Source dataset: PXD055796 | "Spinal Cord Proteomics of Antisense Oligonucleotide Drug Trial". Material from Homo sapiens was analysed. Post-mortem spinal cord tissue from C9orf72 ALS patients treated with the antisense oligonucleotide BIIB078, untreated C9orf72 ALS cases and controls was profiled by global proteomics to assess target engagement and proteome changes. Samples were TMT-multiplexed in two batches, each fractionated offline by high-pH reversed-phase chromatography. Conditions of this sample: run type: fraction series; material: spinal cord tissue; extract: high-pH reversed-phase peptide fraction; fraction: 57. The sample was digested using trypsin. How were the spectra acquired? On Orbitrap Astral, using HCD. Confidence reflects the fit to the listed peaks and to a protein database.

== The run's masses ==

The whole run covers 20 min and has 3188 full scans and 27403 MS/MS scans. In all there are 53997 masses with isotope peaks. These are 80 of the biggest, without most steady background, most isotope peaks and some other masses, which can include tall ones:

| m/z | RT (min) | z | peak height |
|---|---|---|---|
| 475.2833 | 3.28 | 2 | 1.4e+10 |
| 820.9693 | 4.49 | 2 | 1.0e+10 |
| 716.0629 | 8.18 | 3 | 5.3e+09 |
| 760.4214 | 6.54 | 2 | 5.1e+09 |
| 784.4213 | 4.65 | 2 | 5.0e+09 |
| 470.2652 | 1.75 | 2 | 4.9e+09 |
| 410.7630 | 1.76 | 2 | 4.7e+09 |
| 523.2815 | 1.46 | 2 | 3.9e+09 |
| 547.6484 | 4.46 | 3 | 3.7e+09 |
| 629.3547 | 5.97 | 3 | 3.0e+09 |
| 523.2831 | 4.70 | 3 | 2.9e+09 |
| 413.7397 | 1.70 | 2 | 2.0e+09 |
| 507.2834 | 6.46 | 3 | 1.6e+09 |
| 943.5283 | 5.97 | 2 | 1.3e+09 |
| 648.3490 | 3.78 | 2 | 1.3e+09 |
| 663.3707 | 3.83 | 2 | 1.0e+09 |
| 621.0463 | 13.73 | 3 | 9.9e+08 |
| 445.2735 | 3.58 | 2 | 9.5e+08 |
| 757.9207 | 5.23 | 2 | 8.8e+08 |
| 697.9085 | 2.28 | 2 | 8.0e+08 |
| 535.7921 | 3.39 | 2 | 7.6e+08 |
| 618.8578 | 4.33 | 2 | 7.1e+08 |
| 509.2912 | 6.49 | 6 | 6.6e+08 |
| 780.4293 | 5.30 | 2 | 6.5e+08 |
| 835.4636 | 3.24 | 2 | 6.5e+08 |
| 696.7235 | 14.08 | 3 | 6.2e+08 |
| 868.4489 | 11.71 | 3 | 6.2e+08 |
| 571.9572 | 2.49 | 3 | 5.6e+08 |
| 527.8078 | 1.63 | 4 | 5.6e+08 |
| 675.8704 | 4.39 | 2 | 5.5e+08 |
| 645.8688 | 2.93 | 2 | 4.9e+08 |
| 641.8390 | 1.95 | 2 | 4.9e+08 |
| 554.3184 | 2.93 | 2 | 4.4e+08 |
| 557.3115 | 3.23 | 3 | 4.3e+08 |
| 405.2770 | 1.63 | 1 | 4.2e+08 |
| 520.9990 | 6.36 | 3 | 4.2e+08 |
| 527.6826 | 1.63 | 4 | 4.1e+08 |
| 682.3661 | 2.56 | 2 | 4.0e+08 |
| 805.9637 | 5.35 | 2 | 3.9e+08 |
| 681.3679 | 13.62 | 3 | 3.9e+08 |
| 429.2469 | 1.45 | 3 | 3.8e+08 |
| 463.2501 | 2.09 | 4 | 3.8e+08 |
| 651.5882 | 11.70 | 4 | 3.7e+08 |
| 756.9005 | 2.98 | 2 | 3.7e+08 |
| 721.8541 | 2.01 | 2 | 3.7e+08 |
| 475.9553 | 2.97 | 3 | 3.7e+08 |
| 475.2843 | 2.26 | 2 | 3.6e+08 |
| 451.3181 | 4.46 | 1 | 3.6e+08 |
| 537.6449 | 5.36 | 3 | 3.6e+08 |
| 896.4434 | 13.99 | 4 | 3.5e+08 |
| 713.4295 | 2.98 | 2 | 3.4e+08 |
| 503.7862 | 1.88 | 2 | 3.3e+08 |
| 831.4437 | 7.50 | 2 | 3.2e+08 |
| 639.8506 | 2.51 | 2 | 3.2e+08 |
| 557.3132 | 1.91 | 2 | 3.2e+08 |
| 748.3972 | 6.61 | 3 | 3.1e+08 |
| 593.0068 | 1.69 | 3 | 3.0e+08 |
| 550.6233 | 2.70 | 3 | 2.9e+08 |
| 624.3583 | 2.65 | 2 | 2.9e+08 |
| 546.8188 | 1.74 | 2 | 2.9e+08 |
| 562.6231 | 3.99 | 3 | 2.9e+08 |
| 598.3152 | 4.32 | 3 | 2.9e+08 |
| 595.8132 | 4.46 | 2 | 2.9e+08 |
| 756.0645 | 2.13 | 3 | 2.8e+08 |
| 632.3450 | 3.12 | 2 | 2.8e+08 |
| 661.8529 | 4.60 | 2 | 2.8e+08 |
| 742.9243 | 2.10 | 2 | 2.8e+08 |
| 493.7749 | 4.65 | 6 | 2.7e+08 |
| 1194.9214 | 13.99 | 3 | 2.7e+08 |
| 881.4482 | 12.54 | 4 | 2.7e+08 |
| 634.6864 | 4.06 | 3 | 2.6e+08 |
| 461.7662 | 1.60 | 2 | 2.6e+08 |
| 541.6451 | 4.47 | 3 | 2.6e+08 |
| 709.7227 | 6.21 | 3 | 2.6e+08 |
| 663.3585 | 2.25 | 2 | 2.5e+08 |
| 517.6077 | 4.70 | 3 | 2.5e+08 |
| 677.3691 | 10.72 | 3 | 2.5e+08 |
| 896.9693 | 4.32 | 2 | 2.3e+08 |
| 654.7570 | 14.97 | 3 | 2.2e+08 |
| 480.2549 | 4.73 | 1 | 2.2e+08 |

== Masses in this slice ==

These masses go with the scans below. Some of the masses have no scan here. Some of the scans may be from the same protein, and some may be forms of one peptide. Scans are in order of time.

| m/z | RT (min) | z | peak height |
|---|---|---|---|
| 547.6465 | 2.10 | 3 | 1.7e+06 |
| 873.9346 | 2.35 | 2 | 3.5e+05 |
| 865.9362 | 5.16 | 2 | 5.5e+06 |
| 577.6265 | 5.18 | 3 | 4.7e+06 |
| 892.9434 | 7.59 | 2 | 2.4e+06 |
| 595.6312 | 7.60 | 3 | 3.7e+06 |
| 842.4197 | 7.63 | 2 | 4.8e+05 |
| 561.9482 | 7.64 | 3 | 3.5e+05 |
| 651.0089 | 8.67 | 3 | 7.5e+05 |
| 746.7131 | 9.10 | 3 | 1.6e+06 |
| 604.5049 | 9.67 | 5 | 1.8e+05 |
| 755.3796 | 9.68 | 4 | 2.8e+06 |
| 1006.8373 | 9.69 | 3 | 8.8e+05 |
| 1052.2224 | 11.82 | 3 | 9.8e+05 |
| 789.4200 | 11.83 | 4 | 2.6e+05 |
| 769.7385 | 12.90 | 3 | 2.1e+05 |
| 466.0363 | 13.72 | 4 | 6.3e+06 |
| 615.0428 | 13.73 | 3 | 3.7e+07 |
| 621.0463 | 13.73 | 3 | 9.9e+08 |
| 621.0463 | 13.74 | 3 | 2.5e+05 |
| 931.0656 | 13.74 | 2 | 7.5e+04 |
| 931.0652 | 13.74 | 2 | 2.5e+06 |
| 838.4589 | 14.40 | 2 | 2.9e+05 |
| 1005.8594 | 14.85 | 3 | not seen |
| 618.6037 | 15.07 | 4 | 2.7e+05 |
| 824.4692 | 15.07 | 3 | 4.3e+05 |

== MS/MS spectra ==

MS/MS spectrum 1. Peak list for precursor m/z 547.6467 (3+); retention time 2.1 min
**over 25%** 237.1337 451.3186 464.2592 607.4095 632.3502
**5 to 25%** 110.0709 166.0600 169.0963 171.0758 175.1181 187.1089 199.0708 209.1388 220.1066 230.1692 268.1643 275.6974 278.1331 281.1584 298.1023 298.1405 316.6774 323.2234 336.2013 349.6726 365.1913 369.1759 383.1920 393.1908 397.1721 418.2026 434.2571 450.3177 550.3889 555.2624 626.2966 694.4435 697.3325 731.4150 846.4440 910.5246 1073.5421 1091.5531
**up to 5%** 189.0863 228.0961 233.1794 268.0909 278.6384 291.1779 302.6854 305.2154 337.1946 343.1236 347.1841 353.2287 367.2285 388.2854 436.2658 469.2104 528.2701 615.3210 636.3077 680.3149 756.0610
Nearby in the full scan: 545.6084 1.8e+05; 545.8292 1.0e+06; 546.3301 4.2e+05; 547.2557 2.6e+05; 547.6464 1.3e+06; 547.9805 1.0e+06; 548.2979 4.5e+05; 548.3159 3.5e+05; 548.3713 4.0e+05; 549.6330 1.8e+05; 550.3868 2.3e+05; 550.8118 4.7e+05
Plausible peptides:
#1 VHVQPAVDTSGVK(tmtpro), firm, 99%
Peak labels:
ion	m/z
immonium H	110.0709
internal PA	169.0963
internal TS-H2O	171.0758
internal TS	189.0863
a2	209.1388
b2	237.1337
internal PAV	268.1643
y2++	275.6974
b5++	281.1584
cleaved tag	305.2154
b6++	316.6774
b3	336.2013
internal HVQ	365.1913
internal PAVD	383.1920
a4	436.2658
y1	451.3186
b4	464.2592
y2	550.3889
y3	607.4095
b6-NH3	615.3210
b6	632.3502
y4	694.4435
b7	731.4150
b8	846.4440
y6	910.5246
b11-H2O	1073.5421
b11	1091.5531

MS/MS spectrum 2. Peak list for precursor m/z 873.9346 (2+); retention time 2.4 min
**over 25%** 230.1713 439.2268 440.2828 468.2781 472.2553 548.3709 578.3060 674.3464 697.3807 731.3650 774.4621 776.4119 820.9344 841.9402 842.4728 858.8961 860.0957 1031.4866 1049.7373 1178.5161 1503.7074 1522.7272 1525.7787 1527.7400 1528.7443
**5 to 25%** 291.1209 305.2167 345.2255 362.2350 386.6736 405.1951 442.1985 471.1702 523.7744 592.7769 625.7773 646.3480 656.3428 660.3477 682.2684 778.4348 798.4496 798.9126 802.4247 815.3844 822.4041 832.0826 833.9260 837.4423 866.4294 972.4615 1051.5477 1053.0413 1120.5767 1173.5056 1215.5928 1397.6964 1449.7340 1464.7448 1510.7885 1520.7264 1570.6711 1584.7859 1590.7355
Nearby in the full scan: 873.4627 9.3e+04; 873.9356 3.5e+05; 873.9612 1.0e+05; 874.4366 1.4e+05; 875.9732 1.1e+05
Plausible peptides:
#1 (tmtpro)-YTQQTM(ox)EEALGR, good, 90%
Peak labels:
ion	m/z
cleaved tag	305.2167
y3	345.2255
a1	440.2828
b1	468.2781
y6-H2O	656.3428
y6	674.3464
b3	697.3807
precursor-CH4SO++	841.9402
y11-CH4SO	1215.5928

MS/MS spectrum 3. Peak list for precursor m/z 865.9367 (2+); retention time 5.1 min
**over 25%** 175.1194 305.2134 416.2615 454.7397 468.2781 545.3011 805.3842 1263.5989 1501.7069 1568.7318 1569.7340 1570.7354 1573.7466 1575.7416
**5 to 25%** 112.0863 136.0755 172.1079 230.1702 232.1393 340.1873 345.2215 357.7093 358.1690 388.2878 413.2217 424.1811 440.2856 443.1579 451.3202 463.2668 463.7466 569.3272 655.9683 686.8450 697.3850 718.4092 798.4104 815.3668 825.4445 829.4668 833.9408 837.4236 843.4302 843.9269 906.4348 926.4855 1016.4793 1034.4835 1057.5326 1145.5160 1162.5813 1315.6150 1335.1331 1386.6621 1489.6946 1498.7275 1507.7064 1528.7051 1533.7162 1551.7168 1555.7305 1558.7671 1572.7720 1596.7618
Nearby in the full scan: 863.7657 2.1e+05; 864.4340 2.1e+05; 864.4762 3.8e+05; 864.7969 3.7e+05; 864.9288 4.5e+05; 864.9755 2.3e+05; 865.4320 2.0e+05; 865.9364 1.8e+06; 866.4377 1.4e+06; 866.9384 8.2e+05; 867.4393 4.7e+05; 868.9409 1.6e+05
Against scan 2, this peptide measures about 16.00 Da lighter. The peaks in common include that scan's b1, b3 and y3.
Plausible peptides:
#1 (tmtpro)-YTQQTMEEALGR, firm, 99%
Peak labels:
ion	m/z
immonium R-NH3	112.0863
immonium Y	136.0755
y1	175.1194
y2	232.1393
cleaved tag	305.2134
y3	345.2215
internal TQQ	358.1690
y4	416.2615
a1	440.2856
b1	468.2781
y5	545.3011
b2	569.3272
b3	697.3850
y7	805.3842
b4	825.4445
y8	906.4348
b5	926.4855
y9-H2O	1016.4793
y9	1034.4835
b6	1057.5326
y10-NH3	1145.5160
y11	1263.5989
b8	1315.6150
b9	1386.6621

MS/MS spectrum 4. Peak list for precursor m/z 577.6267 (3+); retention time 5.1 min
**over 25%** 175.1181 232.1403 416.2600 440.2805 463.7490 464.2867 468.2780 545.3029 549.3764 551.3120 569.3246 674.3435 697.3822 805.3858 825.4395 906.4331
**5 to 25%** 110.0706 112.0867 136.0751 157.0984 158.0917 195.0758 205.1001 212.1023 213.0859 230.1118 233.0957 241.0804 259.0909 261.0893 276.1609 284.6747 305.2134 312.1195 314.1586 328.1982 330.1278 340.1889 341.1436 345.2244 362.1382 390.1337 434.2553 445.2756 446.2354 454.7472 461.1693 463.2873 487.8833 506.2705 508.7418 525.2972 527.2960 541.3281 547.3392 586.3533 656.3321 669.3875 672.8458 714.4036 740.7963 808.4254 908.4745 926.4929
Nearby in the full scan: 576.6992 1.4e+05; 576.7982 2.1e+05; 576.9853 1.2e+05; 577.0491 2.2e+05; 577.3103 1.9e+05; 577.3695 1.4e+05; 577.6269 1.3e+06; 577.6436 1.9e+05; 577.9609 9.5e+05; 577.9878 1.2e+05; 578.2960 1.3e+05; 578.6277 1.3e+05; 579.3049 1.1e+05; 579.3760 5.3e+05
Same neutral mass as scan 3, in a different charge state and at about the same time. Shared peaks include that scan's b5, y1, y2, y3, y4, y5, y7 and y8.
Plausible peptides:
#1 (tmtpro)-YTQQTMEEALGR, firm, 99%
Peak labels:
ion	m/z
immonium R-NH3	112.0867
immonium Y	136.0751
y1-NH3	158.0917
y1	175.1181
internal TM-CO	205.1001
internal TQ-H2O	212.1023
internal TQ	230.1118
y2	232.1403
internal TM	233.0957
internal EE-H2O	241.0804
internal EE	259.0909
internal ME	261.0893
cleaved tag	305.2134
internal EEA-H2O	312.1195
y3-NH3	328.1982
internal EEA	330.1278
y3	345.2244
internal TME	362.1382
internal MEE	390.1337
y4	416.2600
a1	440.2805
internal MEEA	461.1693
b1	468.2780
y9-H2O++	508.7418
y5-H2O	527.2960
a2	541.3281
y5	545.3029
b2-H2O	551.3120
b2	569.3246
y6-H2O	656.3321
a3	669.3875
y6	674.3435
b3	697.3822
y7	805.3858
b4	825.4395
y8	906.4331
b5-H2O	908.4745
b5	926.4929

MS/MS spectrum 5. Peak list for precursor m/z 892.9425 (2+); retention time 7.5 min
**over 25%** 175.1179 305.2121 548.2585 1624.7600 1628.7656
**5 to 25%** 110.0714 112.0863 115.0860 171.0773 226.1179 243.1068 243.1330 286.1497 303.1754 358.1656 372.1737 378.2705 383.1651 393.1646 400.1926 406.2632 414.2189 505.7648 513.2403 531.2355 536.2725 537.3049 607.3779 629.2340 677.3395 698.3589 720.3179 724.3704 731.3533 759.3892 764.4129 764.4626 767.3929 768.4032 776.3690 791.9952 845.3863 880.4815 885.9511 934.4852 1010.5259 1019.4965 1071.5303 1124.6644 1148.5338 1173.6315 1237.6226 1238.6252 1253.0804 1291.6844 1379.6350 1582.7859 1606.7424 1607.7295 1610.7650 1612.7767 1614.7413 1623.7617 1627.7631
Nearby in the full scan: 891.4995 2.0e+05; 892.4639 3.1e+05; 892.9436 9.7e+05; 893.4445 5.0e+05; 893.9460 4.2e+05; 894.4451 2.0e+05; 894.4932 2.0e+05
Plausible peptides:
#1 (tmtpro)-TMTELEIDMNQR, firm, 99%
Peak labels:
ion	m/z
immonium R-NH3	112.0863
y1	175.1179
y2-NH3	286.1497
y2	303.1754
cleaved tag	305.2121
internal ELE	372.1737
a1	378.2705
y3-NH3	400.1926
b1	406.2632
y4-NH3	531.2355
b2	537.3049
y4	548.2585
b4	767.3929
y6	776.3690
b5	880.4815
b8	1237.6226
b8 isotope	1238.6252
y11	1379.6350
b11	1610.7650

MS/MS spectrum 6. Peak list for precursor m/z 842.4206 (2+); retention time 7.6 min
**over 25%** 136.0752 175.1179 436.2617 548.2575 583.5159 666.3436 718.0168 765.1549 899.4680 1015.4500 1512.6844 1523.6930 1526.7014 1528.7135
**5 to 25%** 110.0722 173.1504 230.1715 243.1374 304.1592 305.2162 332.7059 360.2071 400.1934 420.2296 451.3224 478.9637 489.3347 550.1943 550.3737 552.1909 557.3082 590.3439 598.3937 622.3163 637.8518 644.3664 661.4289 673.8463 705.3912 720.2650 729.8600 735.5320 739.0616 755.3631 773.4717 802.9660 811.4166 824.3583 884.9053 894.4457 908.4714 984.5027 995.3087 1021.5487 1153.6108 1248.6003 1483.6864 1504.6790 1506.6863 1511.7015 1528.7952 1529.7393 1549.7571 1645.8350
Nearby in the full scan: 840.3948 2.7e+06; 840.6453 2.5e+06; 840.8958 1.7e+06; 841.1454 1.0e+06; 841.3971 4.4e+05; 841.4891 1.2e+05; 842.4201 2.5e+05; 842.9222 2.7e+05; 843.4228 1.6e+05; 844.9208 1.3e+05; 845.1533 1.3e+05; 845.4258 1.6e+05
Relative to scan 5, the neutral mass is about 101.04 Da lighter. Shared peaks include that scan's y1 and y4. Moved by the same mass: that scan's b2 to 436.2617 (b1 here), b4 to 666.3436 (b3 here).
Plausible peptides:
#1 (tmtpro)-MTELEIDMNQR, firm, 99%
Peak labels:
ion	m/z
y1	175.1179
cleaved tag	305.2162
y3-NH3	400.1934
b1	436.2617
y4	548.2575
b3	666.3436
b5	908.4714
b6	1021.5487
y10	1248.6003

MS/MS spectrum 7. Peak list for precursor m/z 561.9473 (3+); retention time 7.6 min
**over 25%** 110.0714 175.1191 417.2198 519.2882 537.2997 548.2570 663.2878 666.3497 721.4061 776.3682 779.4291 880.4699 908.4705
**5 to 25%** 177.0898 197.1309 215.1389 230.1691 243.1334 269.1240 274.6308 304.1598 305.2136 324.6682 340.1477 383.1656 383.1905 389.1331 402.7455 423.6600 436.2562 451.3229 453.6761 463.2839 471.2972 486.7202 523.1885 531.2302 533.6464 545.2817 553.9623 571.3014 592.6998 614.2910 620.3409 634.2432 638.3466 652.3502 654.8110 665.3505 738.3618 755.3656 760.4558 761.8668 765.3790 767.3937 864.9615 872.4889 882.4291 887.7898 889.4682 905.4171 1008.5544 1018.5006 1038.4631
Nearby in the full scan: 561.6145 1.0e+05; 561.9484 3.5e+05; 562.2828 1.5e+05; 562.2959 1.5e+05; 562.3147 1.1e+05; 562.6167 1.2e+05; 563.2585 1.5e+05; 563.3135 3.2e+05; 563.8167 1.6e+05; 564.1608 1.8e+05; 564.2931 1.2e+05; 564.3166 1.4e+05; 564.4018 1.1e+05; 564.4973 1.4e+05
Same neutral mass as scan 6, at another charge and at about the same time. The peaks in common include that scan's b1, b3, b5, y1 and y4.
Plausible peptides:
#1 (tmtpro)-MTELEIDMNQR, firm, 99%
Peak labels:
ion	m/z
y1	175.1191
internal EL-CO	215.1389
internal EL	243.1334
y4++	274.6308
cleaved tag	305.2136
y3	417.2198
b1	436.2562
b2-H2O	519.2882
y4-NH3	531.2302
b2	537.2997
y4	548.2570
a3	638.3466
y5	663.2878
b3	666.3497
y6	776.3682
b4	779.4291
y7	905.4171
b5	908.4705
y8	1018.5006

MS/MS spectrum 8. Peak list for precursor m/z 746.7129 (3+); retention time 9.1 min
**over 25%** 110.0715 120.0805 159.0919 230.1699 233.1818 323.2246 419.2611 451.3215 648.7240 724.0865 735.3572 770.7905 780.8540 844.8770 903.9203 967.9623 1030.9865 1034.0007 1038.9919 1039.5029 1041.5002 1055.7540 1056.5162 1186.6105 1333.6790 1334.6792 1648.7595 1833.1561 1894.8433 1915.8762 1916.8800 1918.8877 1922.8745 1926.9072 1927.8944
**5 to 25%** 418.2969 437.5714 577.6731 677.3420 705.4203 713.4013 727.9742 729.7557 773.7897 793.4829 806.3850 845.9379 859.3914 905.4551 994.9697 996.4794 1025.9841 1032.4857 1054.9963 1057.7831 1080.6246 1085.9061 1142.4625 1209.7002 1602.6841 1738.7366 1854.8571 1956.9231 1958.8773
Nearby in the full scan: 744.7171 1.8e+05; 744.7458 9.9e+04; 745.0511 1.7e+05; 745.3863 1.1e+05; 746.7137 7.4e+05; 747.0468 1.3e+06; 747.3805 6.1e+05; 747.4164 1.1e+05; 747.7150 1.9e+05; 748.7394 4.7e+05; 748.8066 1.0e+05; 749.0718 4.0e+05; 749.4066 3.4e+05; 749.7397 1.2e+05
Plausible peptides:
#1 (tmtpro)-NEEEVFAWNNEVK(tmtpro) with a sodium ion in place of a proton (+21.982 Da) (unlocalised), good, 90%
Peak labels:
ion	m/z
immonium F	120.0805
immonium W	159.0919
b1	419.2611
y1	451.3215
b3	677.3420
b4	806.3850
y11++	845.9379
b5	905.4551
y7	1186.6105
y8	1333.6790
y8 isotope	1334.6792

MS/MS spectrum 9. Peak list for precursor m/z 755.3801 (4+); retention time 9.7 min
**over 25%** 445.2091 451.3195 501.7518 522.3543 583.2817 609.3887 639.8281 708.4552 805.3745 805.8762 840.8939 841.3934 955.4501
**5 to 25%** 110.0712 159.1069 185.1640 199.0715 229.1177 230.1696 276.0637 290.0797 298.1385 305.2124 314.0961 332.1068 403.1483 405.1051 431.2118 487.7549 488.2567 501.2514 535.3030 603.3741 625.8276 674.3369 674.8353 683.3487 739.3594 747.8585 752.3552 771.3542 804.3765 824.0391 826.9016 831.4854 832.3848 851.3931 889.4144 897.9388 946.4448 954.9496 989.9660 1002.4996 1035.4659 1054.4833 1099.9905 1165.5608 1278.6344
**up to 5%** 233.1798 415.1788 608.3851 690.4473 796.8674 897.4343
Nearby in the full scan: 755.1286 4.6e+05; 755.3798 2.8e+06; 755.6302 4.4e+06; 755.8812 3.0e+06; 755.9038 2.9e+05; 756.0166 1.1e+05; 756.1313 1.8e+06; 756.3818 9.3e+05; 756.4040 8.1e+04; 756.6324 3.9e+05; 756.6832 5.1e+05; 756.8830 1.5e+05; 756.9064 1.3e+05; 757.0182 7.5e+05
Plausible peptides:
#1 (tmtpro)-TEGC(cam)HIYLSEDALDC(cam)EIVSAK(tmtpro), firm, 99%
Peak labels:
ion	m/z
immonium H	110.0712
internal LD	229.1177
internal DC(cam)	276.0637
internal C(cam)E	290.0797
cleaved tag	305.2124
internal SED-H2O	314.0961
internal SED	332.1068
internal DC(cam)E	405.1051
internal DALD	415.1788
b5++	445.2091
y1	451.3195
b6++	501.7518
y2	522.3543
b2	535.3030
b7++	583.2817
y3	609.3887
b8++	639.8281
b9-H2O++	674.3369
b9-H2O++ isotope	674.8353
b9++	683.3487
y4-H2O	690.4473
y4	708.4552
b10++	747.8585
b4	752.3552
b11++	805.3745
b11++ isotope	805.8762
b12++	840.8939
b12++ isotope	841.3934
b5	889.4144
b13++	897.4343
b13++ isotope	897.9388
b14++	954.9496
b14++ isotope	955.4501
b6	1002.4996
b7	1165.5608
b8	1278.6344

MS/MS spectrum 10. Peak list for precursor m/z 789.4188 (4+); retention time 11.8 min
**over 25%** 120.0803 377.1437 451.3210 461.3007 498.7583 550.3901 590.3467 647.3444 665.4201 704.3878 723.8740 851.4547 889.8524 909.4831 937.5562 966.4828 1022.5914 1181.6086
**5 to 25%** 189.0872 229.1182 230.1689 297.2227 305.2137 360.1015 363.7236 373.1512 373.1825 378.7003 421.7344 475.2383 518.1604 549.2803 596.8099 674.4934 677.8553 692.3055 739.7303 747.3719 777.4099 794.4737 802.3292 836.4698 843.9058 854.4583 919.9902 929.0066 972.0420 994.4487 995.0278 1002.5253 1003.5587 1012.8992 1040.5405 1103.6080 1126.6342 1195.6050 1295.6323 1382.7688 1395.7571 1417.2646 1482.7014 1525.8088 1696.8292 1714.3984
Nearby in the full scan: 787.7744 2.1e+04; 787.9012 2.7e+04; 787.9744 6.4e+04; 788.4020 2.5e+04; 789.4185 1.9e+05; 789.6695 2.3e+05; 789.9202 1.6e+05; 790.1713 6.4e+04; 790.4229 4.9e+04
Plausible peptides:
#1 (tmtpro)-GVEGGFDLSEEK(tmtpro)FELDEDVK(tmtpro), firm, 99%
Peak labels:
ion	m/z
immonium F	120.0803
cleaved tag	305.2137
internal DED	360.1015
internal GGFD	377.1437
y1	451.3210
b2	461.3007
y2	550.3901
b3	590.3467
y3	665.4201
b5	704.3878
y4	794.4737
b6	851.4547
y5	909.4831
b12-H2O++	919.9902
b12++	929.0066
b7	966.4828
y11++	995.0278
b13++	1002.5253
b10	1295.6323

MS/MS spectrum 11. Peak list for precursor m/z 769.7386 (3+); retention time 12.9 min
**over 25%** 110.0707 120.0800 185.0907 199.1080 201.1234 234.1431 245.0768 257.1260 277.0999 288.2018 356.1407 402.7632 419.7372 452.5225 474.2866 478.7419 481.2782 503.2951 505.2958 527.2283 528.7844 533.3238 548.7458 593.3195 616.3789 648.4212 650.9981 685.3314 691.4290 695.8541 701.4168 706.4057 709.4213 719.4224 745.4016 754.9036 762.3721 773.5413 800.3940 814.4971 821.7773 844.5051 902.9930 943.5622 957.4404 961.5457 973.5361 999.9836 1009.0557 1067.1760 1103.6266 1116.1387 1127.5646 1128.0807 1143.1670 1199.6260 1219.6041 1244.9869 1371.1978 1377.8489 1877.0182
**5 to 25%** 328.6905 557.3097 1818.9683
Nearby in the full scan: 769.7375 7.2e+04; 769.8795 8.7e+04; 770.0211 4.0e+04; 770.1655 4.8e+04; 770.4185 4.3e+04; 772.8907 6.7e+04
Plausible peptides:
#1 (tmtpro)-LDVSIEM(ox)PEELDISQLR, firm, 99%
Peak labels:
ion	m/z
y2	288.2018
y4	503.2951
b2	533.3238
y5	616.3789
a4	691.4290
b4-H2O	701.4168
b4	719.4224
b5-H2O	814.4971
y7	844.5051
b6	961.5457
y8	973.5361
y10	1199.6260

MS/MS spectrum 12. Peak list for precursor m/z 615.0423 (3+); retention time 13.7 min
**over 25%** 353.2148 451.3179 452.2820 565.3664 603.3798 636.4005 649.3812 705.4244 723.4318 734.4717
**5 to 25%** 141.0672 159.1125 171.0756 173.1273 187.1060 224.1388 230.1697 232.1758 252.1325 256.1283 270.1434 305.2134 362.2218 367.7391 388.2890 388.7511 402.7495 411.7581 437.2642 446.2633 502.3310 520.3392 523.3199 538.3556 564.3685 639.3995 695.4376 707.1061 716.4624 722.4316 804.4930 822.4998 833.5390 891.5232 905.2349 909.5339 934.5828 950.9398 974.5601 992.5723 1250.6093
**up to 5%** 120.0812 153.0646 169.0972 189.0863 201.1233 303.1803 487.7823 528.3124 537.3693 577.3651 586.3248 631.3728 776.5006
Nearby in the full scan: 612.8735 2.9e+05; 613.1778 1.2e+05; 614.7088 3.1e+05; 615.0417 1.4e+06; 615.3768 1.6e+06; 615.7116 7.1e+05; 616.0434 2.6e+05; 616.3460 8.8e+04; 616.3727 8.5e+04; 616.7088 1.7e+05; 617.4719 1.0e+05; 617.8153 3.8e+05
Plausible peptides:
#1 (tmtpro)-FLASVSTVLTS(-h2o)K(tmtpro), tentative, 55%
#2 (tmtpro)-FLASVSTVLT(-h2o)SK(tmtpro), speculative, 25%
Peak labels, taking the likeliest candidate:
ion	m/z
immonium F	120.0812
internal TS(-h2o)-H2O	153.0646
internal SV-CO	159.1125
internal SV-H2O	169.0972
internal TS(-h2o)	171.0756
internal TV-CO	173.1273
internal SV	187.1060
internal ST	189.0863
internal TV	201.1233
cleaved tag	305.2134
y4++	367.7391
y1	451.3179
b1	452.2820
y2-H2O	502.3310
y2	520.3392
a2	537.3693
b2	565.3664
y3-H2O	603.3798
y10-NH3++	631.3728
b3	636.4005
a4	695.4376
b4-H2O	705.4244
y4-H2O	716.4624
b4	723.4318
y4	734.4717
b5-H2O	804.4930
b5	822.4998
y5	833.5390
b6-H2O	891.5232
b6	909.5339
y6	934.5828
b7-H2O	992.5723

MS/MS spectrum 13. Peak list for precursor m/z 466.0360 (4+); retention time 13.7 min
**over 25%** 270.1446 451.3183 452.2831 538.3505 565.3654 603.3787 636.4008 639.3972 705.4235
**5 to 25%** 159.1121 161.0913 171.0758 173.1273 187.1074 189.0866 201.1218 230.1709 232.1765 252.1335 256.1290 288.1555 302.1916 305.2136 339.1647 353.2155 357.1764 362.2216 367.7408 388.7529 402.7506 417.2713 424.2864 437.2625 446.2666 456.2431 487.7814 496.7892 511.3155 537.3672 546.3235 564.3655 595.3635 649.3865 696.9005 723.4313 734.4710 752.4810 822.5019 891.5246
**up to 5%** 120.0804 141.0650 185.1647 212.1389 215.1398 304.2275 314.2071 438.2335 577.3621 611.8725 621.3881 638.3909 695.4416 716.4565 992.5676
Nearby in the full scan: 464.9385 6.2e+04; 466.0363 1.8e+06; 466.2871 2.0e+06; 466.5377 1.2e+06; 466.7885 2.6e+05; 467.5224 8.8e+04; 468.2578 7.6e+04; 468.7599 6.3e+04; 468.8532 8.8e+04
Plausible peptides:
#1 (tmtpro)-FLASVSTVLTSK(tmtpro), firm, 99%
Peak labels:
ion	m/z
immonium F	120.0804
internal SV-CO	159.1121
internal ST-CO	161.0913
internal ST-H2O	171.0758
internal TV-CO	173.1273
internal SV	187.1074
internal ST	189.0866
internal TV	201.1218
internal LT	215.1398
internal VST-H2O	270.1446
internal VST	288.1555
cleaved tag	305.2136
internal TVL	314.2071
y11++++	353.2155
y4-H2O++	367.7408
y5-H2O++	417.2713
a1	424.2864
y1	451.3183
b1	452.2831
y7-H2O++	511.3155
a2	537.3672
y2	538.3505
b2	565.3654
y3-H2O	621.3881
b3	636.4008
y3	639.3972
a4	695.4416
y11++	705.4235
b4	723.4313
y4-H2O	734.4710
y4	752.4810
b5	822.5019
b6-H2O	891.5246
b7-H2O	992.5676

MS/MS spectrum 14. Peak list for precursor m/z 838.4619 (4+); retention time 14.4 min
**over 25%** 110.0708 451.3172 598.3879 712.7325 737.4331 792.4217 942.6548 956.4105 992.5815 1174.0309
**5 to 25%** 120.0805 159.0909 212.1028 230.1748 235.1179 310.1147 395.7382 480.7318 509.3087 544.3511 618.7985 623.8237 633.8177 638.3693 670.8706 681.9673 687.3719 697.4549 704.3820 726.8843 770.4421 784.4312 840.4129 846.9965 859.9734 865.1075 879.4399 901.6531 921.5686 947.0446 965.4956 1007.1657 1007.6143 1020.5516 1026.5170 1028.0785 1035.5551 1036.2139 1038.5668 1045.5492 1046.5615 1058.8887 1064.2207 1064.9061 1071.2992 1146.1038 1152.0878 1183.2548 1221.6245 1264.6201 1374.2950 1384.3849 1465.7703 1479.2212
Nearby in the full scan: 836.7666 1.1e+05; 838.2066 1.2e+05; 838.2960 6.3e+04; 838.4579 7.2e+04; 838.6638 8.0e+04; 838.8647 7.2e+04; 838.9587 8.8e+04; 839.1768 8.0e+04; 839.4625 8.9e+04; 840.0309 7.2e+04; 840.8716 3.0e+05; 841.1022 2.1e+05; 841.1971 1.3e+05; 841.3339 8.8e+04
Plausible peptides:
#1 (tmtpro)-FWVLAAHPNLNLFAAGHDGGM(ox)IVFK(tmtpro) at M+1, fair, 70%
Peak labels:
ion	m/z
immonium H	110.0708
immonium F	120.0805
immonium W	159.0909
internal GHD	310.1147
y1	451.3172
y2	598.3879
b2	638.3693
b9++	670.8706
y3	697.4549
b3	737.4331
b11++	784.4312
b5	921.5686
b6	992.5815
y7-CH4SO	1007.6143

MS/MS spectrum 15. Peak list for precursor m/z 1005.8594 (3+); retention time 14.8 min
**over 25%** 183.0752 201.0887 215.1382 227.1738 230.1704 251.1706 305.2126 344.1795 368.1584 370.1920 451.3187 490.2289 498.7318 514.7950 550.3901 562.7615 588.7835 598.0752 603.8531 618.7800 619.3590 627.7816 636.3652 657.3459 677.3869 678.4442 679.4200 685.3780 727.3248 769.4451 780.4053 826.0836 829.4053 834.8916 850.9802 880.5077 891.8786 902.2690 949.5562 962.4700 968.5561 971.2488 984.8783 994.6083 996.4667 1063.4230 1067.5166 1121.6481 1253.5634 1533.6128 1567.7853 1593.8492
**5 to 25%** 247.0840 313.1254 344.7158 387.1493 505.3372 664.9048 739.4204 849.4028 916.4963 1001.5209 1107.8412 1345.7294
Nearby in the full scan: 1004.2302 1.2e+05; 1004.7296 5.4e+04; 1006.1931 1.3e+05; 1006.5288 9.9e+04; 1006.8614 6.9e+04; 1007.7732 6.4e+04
Plausible peptides:
#1 (tmtpro)-TVDC(cam)SEAGEAELTIEILSDAGVK(tmtpro), good, 90%
Peak labels:
ion	m/z
cleaved tag	305.2126
y1	451.3187
b2	505.3372
y2	550.3901
y4	678.4442
b5-H2O	849.4028
y6	880.5077
b6	996.4667
b7	1067.5166
b9	1253.5634

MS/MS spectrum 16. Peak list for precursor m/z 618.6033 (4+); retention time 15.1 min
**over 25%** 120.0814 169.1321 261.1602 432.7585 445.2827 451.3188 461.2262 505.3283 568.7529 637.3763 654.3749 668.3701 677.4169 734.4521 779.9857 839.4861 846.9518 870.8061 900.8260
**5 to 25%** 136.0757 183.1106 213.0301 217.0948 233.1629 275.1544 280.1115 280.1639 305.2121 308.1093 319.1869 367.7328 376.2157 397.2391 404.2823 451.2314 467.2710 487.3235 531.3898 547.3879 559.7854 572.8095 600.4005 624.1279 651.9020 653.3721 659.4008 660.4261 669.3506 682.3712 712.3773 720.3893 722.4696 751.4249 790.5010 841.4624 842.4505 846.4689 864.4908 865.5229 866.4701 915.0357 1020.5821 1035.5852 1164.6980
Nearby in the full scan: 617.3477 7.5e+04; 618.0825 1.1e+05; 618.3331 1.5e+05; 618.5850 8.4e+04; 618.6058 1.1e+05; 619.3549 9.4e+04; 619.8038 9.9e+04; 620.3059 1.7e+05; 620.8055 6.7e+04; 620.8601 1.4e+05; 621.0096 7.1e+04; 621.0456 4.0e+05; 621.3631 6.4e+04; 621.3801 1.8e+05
Plausible peptides:
#1 (tmtpro)-GLTTLVLVNSAC(cam)GFPWK(tmtpro), good, 90%
Peak labels:
ion	m/z
immonium F	120.0814
y3++	367.7328
y4-NH3++	432.7585
y1	451.3188
b4-H2O	659.4008
b4	677.4169
y3	734.4521
b5	790.5010
y12++	841.4624
y4-NH3	864.4908

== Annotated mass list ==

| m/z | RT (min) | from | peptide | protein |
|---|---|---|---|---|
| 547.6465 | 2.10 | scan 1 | VHVQPAVDTSGVK(tmtpro) | FLNC |
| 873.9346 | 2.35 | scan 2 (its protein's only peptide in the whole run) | (tmtpro)-YTQQTM(ox)EEALGR | VWA5A (rests on one peptide) |
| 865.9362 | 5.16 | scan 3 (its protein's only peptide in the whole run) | (tmtpro)-YTQQTMEEALGR | VWA5A (rests on one peptide) |
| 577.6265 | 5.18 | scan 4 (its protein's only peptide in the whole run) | (tmtpro)-YTQQTMEEALGR | VWA5A (rests on one peptide) |
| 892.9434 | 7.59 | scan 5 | (tmtpro)-TMTELEIDMNQR | USP5 |
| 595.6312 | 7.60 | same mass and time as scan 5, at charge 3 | (tmtpro)-TMTELEIDMNQR | USP5 |
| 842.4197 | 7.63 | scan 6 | (tmtpro)-MTELEIDMNQR | USP5 |
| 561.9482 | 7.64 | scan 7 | (tmtpro)-MTELEIDMNQR | USP5 |
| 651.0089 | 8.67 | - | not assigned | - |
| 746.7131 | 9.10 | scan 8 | (tmtpro)-NEEEVFAWNNEVK(tmtpro) and a sodium ion in place of a proton (+21.982 Da), position not fixed by the fragments | ALDH7A1 |
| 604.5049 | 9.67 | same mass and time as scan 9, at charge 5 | (tmtpro)-TEGC(cam)HIYLSEDALDC(cam)EIVSAK(tmtpro) | CAP2 |
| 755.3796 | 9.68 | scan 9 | (tmtpro)-TEGC(cam)HIYLSEDALDC(cam)EIVSAK(tmtpro) | CAP2 |
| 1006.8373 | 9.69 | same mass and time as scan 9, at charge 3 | (tmtpro)-TEGC(cam)HIYLSEDALDC(cam)EIVSAK(tmtpro) | CAP2 |
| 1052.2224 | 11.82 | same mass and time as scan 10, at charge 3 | (tmtpro)-GVEGGFDLSEEK(tmtpro)FELDEDVK(tmtpro) | USP5 |
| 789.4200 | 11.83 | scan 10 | (tmtpro)-GVEGGFDLSEEK(tmtpro)FELDEDVK(tmtpro) | USP5 |
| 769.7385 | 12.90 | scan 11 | (tmtpro)-LDVSIEM(ox)PEELDISQLR | USP5 |
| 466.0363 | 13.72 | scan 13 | (tmtpro)-FLASVSTVLTSK(tmtpro) | HBA1 (or a close relative) |
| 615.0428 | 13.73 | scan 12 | (tmtpro)-FLASVSTVLTS(-h2o)K(tmtpro) (uncertain) | HBA1 (or a close relative), if the peptide is right |
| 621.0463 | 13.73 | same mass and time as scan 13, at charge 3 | (tmtpro)-FLASVSTVLTSK(tmtpro) | HBA1 (or a close relative) |
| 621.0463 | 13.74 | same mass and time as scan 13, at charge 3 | (tmtpro)-FLASVSTVLTSK(tmtpro) | HBA1 (or a close relative) |
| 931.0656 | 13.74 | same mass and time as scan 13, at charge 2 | (tmtpro)-FLASVSTVLTSK(tmtpro) | HBA1 (or a close relative) |
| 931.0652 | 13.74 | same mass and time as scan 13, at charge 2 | (tmtpro)-FLASVSTVLTSK(tmtpro) | HBA1 (or a close relative) |
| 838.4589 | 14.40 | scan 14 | (tmtpro)-FWVLAAHPNLNLFAAGHDGGM(ox)IVFK(tmtpro) at M+1 (uncertain) | COPA, if the peptide is right |
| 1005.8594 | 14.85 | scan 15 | (tmtpro)-TVDC(cam)SEAGEAELTIEILSDAGVK(tmtpro) | FLNC |
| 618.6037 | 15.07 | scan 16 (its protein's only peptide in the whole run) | (tmtpro)-GLTTLVLVNSAC(cam)GFPWK(tmtpro) | FAM120B (rests on one peptide) |
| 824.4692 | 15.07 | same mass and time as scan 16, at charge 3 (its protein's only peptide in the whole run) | (tmtpro)-GLTTLVLVNSAC(cam)GFPWK(tmtpro) | FAM120B (rests on one peptide) |

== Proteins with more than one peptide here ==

- Scans 1 and 15: 2 peptides of Filamin-C (FLNC, Q14315). These scans cover residues 1177-1199 and 1242-1254 of its 2725 residues.
- Scans 5, 6, 7, 10 and 11: 4 peptides of Ubiquitin carboxyl-terminal hydrolase 5 (USP5, P45974). These scans cover residues 102-121, 292-303 and 587-603 of its 858 residues.